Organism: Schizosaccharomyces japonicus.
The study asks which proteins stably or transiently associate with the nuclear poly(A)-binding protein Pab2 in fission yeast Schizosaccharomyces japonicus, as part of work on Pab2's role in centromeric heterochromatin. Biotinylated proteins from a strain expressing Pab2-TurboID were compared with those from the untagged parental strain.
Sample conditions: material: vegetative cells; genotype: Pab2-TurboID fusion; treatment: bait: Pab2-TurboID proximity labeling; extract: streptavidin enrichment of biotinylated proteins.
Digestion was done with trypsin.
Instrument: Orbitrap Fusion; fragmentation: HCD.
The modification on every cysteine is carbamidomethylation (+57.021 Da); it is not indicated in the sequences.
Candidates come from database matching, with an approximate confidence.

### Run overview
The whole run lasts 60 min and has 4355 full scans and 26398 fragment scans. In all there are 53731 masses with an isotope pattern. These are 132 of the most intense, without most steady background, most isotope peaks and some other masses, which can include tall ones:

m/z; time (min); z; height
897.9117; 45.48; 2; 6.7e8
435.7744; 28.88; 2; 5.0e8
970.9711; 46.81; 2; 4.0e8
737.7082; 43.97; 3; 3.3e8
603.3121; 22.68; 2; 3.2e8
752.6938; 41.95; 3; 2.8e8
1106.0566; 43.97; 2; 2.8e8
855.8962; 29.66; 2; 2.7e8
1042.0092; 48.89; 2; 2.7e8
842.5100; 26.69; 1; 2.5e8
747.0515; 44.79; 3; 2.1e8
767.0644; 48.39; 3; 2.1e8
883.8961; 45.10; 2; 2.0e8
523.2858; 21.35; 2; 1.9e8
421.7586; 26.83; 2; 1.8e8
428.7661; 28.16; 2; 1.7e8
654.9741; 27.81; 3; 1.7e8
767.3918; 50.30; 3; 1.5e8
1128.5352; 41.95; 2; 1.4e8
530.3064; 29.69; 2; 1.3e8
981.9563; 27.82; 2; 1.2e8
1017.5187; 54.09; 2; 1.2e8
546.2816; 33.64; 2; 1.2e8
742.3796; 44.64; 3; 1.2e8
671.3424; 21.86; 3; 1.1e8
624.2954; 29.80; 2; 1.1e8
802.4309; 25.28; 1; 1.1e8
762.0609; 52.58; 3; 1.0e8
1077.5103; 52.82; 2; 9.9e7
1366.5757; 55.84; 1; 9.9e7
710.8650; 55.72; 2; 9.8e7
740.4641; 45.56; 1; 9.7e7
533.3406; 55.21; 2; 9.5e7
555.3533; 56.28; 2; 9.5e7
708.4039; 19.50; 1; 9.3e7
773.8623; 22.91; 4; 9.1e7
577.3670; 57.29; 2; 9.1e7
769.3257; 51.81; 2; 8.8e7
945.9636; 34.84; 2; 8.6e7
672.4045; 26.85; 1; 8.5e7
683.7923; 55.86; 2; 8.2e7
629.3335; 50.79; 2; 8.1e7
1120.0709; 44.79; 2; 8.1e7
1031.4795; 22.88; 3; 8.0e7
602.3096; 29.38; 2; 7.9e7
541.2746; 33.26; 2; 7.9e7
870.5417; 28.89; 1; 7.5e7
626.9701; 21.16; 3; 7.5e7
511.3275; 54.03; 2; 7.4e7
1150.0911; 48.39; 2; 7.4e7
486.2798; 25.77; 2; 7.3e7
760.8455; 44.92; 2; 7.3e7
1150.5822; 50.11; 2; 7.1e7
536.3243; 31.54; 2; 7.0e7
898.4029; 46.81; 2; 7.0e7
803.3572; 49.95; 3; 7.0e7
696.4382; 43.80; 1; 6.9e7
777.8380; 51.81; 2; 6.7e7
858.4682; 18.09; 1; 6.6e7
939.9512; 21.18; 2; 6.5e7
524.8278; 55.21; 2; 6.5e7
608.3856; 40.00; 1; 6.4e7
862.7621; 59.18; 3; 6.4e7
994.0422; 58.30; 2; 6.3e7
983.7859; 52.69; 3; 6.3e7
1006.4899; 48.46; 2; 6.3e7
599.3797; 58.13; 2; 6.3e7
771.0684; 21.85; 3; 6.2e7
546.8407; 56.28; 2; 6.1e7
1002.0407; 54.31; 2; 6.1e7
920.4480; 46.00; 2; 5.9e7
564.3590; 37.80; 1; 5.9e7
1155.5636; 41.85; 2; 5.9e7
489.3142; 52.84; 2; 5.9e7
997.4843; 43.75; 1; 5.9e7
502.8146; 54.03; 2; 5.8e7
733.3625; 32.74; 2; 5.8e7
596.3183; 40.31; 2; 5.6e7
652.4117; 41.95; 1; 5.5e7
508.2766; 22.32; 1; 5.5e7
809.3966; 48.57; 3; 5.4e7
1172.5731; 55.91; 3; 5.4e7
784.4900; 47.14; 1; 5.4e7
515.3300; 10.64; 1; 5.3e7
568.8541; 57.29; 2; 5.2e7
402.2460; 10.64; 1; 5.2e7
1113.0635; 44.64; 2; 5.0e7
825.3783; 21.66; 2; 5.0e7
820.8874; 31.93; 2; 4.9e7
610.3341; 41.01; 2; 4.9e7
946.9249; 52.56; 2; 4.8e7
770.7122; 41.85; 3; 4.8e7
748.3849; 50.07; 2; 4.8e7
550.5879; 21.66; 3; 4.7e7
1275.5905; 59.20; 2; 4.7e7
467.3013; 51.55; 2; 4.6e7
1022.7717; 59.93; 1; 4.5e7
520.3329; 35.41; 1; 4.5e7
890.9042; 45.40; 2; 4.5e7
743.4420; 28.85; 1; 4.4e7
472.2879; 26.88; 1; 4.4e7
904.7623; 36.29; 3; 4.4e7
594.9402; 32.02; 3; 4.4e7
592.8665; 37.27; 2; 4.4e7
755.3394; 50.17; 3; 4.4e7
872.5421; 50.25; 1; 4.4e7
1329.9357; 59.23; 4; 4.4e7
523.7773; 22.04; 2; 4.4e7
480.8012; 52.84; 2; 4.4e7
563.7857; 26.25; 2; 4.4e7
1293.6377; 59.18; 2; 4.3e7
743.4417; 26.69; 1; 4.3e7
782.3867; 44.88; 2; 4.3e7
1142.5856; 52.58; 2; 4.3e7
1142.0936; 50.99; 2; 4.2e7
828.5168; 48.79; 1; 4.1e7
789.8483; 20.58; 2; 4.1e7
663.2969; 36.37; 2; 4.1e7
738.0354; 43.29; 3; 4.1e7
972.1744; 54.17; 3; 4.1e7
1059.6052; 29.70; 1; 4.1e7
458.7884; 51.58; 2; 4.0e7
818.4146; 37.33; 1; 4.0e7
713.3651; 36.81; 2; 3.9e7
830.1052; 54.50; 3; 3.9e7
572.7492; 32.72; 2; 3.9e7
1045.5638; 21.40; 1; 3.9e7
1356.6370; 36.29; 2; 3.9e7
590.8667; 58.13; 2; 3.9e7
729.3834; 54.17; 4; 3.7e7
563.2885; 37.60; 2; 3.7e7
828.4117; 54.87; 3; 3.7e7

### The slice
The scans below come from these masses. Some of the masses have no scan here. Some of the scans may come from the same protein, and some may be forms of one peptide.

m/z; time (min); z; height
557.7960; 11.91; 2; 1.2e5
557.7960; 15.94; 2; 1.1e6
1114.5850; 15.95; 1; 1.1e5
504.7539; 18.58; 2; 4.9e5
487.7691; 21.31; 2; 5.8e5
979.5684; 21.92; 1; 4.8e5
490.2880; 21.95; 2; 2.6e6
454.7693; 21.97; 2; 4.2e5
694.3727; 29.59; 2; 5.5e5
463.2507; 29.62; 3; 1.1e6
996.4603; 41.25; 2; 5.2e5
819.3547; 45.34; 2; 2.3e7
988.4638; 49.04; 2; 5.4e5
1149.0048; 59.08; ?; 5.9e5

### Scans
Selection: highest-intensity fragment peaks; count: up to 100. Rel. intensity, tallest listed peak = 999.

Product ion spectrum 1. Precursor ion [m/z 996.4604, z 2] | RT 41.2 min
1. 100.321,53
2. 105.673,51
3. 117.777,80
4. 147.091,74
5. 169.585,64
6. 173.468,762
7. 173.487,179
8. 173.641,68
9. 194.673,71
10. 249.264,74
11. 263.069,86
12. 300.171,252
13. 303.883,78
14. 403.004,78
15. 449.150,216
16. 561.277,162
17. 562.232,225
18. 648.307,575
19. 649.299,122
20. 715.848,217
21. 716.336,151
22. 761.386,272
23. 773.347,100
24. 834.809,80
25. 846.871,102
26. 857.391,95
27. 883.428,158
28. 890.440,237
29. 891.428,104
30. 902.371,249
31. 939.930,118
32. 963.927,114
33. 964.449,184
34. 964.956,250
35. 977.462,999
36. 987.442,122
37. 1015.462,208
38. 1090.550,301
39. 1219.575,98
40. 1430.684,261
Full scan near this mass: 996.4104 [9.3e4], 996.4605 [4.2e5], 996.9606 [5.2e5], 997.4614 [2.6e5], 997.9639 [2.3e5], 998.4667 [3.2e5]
Fragment annotation:
- 561.277: y5
- 648.307: y6
- 761.386: y7
- 890.440: y8
- 977.462: y9
- 1090.550: y10
- 1219.575: y11
- 1430.684: y13
- 715.848: y13++
- 773.347: y14++
- 846.871: y15++
- 939.930: y16++
- 300.171: b2
- 562.232: b4
- 902.371: b7
- 1015.462: b8
- 987.442: prec-H2O++
- 263.069: internal-M[+15.9949]D
- 449.150: internal-WM[+15.9949]D
ID: IWM[+15.9949]DPNEISEISNANSR
Confidence: 99%
From: a variant or close relative of 60S ribosomal protein L19 (rpl19b, B6JWI9)

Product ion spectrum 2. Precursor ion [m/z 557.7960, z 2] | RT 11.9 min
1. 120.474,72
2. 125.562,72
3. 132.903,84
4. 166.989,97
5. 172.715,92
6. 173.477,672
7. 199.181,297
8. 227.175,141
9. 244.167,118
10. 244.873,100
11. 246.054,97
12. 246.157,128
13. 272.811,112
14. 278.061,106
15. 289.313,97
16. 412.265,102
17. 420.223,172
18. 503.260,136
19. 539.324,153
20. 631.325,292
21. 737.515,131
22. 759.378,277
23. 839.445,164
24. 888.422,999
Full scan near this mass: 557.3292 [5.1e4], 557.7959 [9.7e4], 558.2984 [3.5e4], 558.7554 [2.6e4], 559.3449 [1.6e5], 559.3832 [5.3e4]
Fragment annotation:
- 246.157: y2
- 503.260: y4
- 631.325: y5
- 759.378: y6
- 888.422: y7
- 227.175: b2
- 199.181: a2
ID: LLEQQQEAR
Confidence: 99%
From: 60S ribosomal protein L19 (rpl19b, B6JWI9)

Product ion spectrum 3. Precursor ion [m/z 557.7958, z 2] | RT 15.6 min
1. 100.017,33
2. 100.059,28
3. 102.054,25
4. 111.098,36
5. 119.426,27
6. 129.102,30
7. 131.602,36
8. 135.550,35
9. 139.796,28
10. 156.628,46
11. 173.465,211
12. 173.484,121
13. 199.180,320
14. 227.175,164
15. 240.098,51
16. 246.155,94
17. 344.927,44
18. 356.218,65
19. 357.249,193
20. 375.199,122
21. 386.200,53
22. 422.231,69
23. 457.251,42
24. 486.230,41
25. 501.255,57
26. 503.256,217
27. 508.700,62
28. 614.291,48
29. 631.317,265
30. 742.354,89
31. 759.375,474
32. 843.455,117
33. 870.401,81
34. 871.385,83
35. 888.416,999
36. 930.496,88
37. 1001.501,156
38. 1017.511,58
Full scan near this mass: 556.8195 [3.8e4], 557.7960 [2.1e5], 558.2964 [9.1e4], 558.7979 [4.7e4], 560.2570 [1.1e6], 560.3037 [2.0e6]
The same precursor as scan 2, but 4 min later. Recurring here: that scan's b2, y2, y4, y5, y6 and y7.
Fragment annotation:
- 246.155: y2
- 375.199: y3
- 503.256: y4
- 631.317: y5
- 759.375: y6
- 888.416: y7
- 1001.501: y8
- 501.255: y8++
- 227.175: b2
- 356.218: b3
- 486.230: y4-NH3
- 614.291: y5-NH3
- 742.354: y6-NH3
- 870.401: y7-H2O
- 871.385: y7-NH3
- 199.180: a2
- 102.054: immonium E
ID: LLEQQQEAR
Confidence: 99%
From: 60S ribosomal protein L19 (rpl19b, B6JWI9)

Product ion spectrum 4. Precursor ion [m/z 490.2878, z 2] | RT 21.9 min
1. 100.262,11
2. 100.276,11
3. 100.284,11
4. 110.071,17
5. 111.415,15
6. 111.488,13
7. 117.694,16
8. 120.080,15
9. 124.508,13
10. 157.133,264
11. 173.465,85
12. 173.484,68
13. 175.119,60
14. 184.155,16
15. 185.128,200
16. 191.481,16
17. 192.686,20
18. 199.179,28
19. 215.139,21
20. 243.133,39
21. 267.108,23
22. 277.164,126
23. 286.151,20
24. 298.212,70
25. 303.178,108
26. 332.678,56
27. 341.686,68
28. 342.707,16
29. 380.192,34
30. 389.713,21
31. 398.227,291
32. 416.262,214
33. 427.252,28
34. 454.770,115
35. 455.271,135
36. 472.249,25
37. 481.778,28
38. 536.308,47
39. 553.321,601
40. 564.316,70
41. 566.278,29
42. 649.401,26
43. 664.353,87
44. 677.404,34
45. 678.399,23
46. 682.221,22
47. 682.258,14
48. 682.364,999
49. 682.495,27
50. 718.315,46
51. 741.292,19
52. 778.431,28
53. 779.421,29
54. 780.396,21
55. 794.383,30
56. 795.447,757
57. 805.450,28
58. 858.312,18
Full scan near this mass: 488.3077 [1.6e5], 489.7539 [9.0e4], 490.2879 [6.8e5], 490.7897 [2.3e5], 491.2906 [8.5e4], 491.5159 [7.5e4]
Fragment annotation:
- 175.119: y1
- 303.178: y2
- 416.262: y3
- 553.321: y4
- 277.164: y4++
- 682.364: y5
- 341.686: y5++
- 795.447: y6
- 398.227: y6++
- 454.770: y7++
- 185.128: b2
- 298.212: b3
- 427.252: b4
- 564.316: b5
- 677.404: b6
- 805.450: b7
- 286.151: y2-NH3
- 664.353: y5-H2O
- 332.678: y5-H2O++
- 389.713: y6-NH3++
- 157.133: a2
- 649.401: a6
- 481.778: prec-NH3++
- 215.139: internal-IE-CO
- 243.133: internal-IE
- 267.108: internal-EH
- 380.192: internal-IEH
- 110.071: immonium H
ID: ALIEHIQR
Confidence: 99%
From: 60S ribosomal protein L19 (rpl19b, B6JWI9)

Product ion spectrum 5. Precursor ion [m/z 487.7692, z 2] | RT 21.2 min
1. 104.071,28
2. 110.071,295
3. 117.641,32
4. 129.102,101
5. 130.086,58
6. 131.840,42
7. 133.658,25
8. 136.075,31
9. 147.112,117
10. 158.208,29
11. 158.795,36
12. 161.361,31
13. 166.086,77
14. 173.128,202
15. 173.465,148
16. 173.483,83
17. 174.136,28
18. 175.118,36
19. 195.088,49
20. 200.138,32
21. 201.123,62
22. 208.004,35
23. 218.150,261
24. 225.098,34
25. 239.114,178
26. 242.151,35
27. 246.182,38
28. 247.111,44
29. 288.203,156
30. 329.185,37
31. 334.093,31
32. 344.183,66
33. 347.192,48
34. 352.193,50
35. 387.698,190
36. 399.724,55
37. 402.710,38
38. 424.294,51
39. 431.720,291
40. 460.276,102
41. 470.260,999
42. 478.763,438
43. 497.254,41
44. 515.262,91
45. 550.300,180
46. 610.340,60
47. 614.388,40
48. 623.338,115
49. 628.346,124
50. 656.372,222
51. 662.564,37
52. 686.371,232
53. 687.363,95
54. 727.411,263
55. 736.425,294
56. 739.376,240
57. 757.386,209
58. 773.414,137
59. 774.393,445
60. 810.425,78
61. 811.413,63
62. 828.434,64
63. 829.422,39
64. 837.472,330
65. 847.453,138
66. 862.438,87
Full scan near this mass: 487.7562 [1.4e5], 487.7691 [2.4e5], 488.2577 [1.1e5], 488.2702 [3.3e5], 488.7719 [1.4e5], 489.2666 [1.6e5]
Fragment annotation:
- 147.112: y1
- 218.150: y2
- 347.192: y3
- 460.276: y4
- 623.338: y5
- 736.425: y6
- 837.472: y7
- 239.114: b2
- 352.193: b3
- 515.262: b4
- 628.346: b5
- 757.386: b6
- 828.434: b7
- 129.102: y1-H2O
- 130.086: y1-NH3
- 200.138: y2-H2O
- 201.123: y2-NH3
- 329.185: y3-H2O
- 497.254: b4-H2O
- 610.340: b5-H2O
- 739.376: b6-H2O
- 810.425: b7-H2O
- 478.763: prec-H2O++
- 110.071: immonium H
- 136.075: immonium Y
ID: HTLYLEAK
Confidence: 99%
From: 60S ribosomal protein L19 (rpl19b, B6JWI9)

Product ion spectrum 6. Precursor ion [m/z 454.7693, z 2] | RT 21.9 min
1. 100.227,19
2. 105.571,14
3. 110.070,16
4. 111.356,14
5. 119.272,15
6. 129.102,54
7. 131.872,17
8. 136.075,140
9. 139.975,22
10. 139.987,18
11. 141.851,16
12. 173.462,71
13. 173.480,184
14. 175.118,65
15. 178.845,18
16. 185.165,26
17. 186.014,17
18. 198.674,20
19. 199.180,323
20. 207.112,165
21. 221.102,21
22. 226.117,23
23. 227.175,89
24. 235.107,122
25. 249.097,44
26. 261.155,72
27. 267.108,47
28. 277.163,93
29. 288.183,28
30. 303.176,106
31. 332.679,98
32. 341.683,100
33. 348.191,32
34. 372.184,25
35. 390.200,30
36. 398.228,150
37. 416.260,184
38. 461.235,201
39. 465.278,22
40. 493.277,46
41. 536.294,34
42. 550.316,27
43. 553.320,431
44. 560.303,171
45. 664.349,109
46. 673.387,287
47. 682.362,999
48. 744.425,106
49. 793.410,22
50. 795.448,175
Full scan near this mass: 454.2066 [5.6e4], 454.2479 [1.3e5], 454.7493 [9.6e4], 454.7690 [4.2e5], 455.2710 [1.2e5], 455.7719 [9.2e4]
Compared with scan 4, this peptide measures about 71.04 Da lighter. The two peak together, so the shorter may have broken off the longer in the ion source. The peaks in common include that scan's y2, y3, y4, y4++, y5, y5++, y6 and y6++. Moved by the same mass: that scan's b3 to 227.175 (b2 here), b5 to 493.277 (b4 here).
Fragment annotation:
- 175.118: y1
- 303.176: y2
- 416.260: y3
- 553.320: y4
- 277.163: y4++
- 682.362: y5
- 341.683: y5++
- 795.448: y6
- 398.228: y6++
- 227.175: b2
- 493.277: b4
- 536.294: y4-NH3
- 664.349: y5-H2O
- 332.679: y5-H2O++
- 199.180: a2
- 465.278: a4
- 249.097: internal-EH-H2O
- 267.108: internal-EH
- 110.070: immonium H
ID: LIEHIQR
Confidence: 99%
From: 60S ribosomal protein L19 (rpl19b, B6JWI9)

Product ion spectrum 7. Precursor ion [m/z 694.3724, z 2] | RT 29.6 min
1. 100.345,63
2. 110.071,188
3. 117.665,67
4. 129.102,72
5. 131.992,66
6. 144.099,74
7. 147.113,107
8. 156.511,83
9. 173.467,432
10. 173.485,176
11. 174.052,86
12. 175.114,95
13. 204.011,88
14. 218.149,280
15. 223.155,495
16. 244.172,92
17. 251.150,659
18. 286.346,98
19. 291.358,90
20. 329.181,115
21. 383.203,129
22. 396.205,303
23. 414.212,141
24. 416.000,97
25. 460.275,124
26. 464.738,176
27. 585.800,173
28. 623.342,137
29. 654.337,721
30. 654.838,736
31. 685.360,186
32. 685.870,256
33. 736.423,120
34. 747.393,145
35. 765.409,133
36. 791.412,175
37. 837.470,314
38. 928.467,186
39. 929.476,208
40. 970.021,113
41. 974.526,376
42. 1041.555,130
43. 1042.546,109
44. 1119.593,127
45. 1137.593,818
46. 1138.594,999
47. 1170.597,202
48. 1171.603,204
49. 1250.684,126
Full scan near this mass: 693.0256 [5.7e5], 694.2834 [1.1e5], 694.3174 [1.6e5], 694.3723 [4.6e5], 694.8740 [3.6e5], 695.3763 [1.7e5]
Against scan 5, this peptide measures about 413.21 Da heavier. Recurring here: scan 5's y1, y2, y4, y5, y6 and y7. Shifted by that mass: that scan's b3 to 765.409 (b6 here), b4 to 928.467 (b7 here), b5 to 1041.555 (b8 here), b6 to 1170.597 (b9 here).
Fragment annotation:
- 147.113: y1
- 218.149: y2
- 460.275: y4
- 623.342: y5
- 736.423: y6
- 837.470: y7
- 974.526: y8
- 1137.593: y9
- 1250.684: y10
- 251.150: b2
- 414.212: b3
- 765.409: b6
- 383.203: b6++
- 928.467: b7
- 464.738: b7++
- 1041.555: b8
- 1170.597: b9
- 585.800: b9++
- 129.102: y1-H2O
- 329.181: y3-H2O
- 1119.593: y9-H2O
- 396.205: b3-H2O
- 747.393: b6-H2O
- 223.155: a2
- 685.360: prec-H2O++
- 685.870: prec-NH3++
- 110.071: immonium H
- 929.476: b7 isotope
- 1138.594: y9 isotope
- 1171.603: b9 isotope
ID: HLYHTLYLEAK
Confidence: 99%
From: 60S ribosomal protein L19 (rpl19b, B6JWI9)

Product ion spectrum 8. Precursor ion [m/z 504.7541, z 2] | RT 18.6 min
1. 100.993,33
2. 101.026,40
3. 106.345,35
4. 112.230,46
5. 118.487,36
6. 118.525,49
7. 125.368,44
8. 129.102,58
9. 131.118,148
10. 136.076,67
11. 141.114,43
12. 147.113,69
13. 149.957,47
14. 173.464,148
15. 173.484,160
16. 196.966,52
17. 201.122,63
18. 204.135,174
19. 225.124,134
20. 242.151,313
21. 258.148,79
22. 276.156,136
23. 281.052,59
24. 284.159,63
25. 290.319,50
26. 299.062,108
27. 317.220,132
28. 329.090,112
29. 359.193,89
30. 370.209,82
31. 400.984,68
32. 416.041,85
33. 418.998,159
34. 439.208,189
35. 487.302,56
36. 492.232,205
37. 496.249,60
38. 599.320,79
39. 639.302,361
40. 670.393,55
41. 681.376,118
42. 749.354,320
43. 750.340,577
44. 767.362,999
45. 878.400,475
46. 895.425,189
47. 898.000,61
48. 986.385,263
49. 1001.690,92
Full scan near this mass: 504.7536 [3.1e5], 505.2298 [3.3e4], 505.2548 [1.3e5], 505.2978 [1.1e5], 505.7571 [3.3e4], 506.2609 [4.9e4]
Fragment annotation:
- 147.113: y1
- 276.156: y2
- 492.232: y4
- 639.302: y5
- 767.362: y6
- 895.425: y7
- 242.151: b2
- 370.209: b3
- 129.102: y1-H2O
- 258.148: y2-H2O
- 749.354: y6-H2O
- 750.340: y6-NH3
- 878.400: y7-NH3
- 439.208: y7-H2O++
- 225.124: b2-NH3
- 496.249: prec-NH3++
ID: LQQFSEEK
Confidence: 99%
From: 60S ribosomal protein L19 (rpl19b, B6JWI9)

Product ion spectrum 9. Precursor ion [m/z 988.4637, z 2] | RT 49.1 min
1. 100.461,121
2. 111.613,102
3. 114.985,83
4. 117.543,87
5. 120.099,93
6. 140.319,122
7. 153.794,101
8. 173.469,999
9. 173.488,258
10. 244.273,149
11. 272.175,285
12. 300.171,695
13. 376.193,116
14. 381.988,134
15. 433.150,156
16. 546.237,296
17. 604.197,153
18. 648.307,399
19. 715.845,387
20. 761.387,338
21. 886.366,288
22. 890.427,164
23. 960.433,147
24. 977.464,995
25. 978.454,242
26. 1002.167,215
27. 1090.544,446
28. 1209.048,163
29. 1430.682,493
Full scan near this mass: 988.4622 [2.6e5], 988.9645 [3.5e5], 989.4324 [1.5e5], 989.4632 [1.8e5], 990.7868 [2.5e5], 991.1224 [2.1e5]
Compared with scan 1, this peptide measures about 15.99 Da lighter. Recurring here: scan 1's b2, y6, y7, y8, y9, y10, y13 and y13++. Shifted by that mass: that scan's b4 to 546.237, b7 to 886.366.
Fragment annotation:
- 376.193: y3
- 648.307: y6
- 761.387: y7
- 890.427: y8
- 977.464: y9
- 1090.544: y10
- 1430.682: y13
- 715.845: y13++
- 300.171: b2
- 546.237: b4
- 886.366: b7
- 960.433: y9-NH3
- 272.175: a2
- 433.150: internal-WMD
ID: IWMDPNEISEISNANSR
Confidence: 99%
From: a variant or close relative of 60S ribosomal protein L19 (rpl19b, B6JWI9)

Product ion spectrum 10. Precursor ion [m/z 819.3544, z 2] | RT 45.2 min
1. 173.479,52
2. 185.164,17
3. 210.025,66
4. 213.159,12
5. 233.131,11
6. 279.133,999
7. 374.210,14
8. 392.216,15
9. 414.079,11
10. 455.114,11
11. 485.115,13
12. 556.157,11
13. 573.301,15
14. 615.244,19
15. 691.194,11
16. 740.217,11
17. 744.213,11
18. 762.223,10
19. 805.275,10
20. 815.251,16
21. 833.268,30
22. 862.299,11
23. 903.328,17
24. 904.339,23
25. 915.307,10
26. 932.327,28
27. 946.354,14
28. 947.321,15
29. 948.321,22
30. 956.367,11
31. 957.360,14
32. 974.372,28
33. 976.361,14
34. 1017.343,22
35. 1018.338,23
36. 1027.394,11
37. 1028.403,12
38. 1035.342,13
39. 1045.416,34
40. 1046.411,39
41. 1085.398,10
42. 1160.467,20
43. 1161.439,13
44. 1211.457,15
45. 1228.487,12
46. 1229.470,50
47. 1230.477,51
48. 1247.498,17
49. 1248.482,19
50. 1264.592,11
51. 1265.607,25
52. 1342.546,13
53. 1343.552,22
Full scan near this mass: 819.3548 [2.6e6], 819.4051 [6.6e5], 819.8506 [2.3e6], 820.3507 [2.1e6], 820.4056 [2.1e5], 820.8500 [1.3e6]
Fragment annotation:
- 1264.592: y12
- 1160.467: b11
- 1247.498: b12
- 1230.477: b12-NH3
- 615.244: b12-H2O++
ID: [-17.0265]-QM[+15.9949]DAM[+15.9949]RVQGAGSSER
Confidence: 45%
From: CCHC-type domain-containing protein (SJAG_05118, B6K8G5), if the peptide is right

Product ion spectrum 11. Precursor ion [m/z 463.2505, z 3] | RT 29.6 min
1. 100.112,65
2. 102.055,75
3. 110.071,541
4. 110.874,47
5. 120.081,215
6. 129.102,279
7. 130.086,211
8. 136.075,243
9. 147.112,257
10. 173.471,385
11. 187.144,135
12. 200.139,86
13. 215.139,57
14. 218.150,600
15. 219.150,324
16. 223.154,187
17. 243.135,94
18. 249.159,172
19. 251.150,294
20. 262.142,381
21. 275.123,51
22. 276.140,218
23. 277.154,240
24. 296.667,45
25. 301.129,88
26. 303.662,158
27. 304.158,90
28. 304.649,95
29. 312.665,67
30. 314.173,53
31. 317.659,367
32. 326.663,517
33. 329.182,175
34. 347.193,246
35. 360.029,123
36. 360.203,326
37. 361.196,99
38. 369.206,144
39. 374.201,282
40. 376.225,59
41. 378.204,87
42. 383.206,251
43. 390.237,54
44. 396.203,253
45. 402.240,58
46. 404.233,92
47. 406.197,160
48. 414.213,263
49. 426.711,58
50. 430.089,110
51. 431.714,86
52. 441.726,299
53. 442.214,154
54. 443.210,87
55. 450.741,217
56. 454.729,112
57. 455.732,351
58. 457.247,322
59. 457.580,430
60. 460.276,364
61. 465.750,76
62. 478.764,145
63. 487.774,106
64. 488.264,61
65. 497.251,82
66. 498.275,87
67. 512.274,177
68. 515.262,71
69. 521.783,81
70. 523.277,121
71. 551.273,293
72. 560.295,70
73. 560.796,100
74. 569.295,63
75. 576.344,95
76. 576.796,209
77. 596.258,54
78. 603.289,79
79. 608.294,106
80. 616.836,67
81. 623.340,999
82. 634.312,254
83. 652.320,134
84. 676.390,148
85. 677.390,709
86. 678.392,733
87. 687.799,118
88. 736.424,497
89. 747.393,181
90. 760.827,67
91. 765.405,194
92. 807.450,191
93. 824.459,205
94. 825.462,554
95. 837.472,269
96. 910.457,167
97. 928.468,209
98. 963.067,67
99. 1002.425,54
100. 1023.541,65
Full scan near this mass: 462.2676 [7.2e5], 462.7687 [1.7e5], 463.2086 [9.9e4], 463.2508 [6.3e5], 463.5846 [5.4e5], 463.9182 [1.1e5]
Same neutral mass as scan 7, in a different charge state and at about the same time. Recurring here: that scan's b6++, b7, y1, y2, y4, y5, y6 and y7.
Fragment annotation:
- 147.112: y1
- 218.150: y2
- 347.193: y3
- 460.276: y4
- 623.340: y5
- 736.424: y6
- 837.472: y7
- 569.295: y9++
- 251.150: b2
- 414.213: b3
- 551.273: b4
- 276.140: b4++
- 652.320: b5
- 326.663: b5++
- 765.405: b6
- 383.206: b6++
- 928.468: b7
- 129.102: y1-H2O
- 130.086: y1-NH3
- 200.139: y2-H2O
- 329.182: y3-H2O
- 303.662: y5-NH3++
- 360.203: y6-NH3++
- 478.764: y8-H2O++
- 560.295: y9-H2O++
- 616.836: y10-H2O++
- 396.203: b3-H2O
- 634.312: b5-H2O
- 317.659: b5-H2O++
- 747.393: b6-H2O
- 374.201: b6-H2O++
- 910.457: b7-H2O
- 455.732: b7-H2O++
- 1023.541: b8-H2O
- 512.274: b8-H2O++
- 576.796: b9-H2O++
- 223.154: a2
- 523.277: a4
- 457.247: prec-H2O+++
- 187.144: internal-TL-CO
- 215.139: internal-TL
- 243.135: internal-LE
- 249.159: internal-LY-CO
- 277.154: internal-LY
- 301.129: internal-YH
- 314.173: internal-LEA
- 378.204: internal-TLY
- 390.237: internal-LYL
- 406.197: internal-YLE
- 515.262: internal-LYHT
- 102.055: immonium E
- 110.071: immonium H
- 136.075: immonium Y
- 457.580: prec-H2O+++ isotope
ID: HLYHTLYLEAK
Confidence: 99%
From: 60S ribosomal protein L19 (rpl19b, B6JWI9)

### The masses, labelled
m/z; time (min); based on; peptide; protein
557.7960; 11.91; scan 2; LLEQQQEAR; rpl19b
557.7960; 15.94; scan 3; LLEQQQEAR; rpl19b
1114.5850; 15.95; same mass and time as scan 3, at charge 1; LLEQQQEAR; rpl19b
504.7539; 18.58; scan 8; LQQFSEEK; rpl19b
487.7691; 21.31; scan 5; HTLYLEAK; rpl19b
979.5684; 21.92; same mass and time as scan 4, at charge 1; ALIEHIQR; rpl19b
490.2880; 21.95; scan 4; ALIEHIQR; rpl19b
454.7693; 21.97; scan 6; LIEHIQR; rpl19b
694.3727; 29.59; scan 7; HLYHTLYLEAK; rpl19b
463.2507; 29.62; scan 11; HLYHTLYLEAK; rpl19b
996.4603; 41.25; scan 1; IWM[+15.9949]DPNEISEISNANSR; a variant or close relative of rpl19b
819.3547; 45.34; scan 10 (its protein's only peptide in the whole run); [-17.0265]-QM[+15.9949]DAM[+15.9949]RVQGAGSSER (only a guess); CCHC-type domain-containing protein (B6K8G5), if the peptide is right (rests on one peptide)
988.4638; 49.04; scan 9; IWMDPNEISEISNANSR; a variant or close relative of rpl19b
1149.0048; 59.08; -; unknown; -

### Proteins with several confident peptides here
- Scans 1, 2, 3, 4, 5, 6, 7, 8, 9 and 11: 7 peptides of 60S ribosomal protein L19 (rpl19b, B6JWI9) or of its close relatives.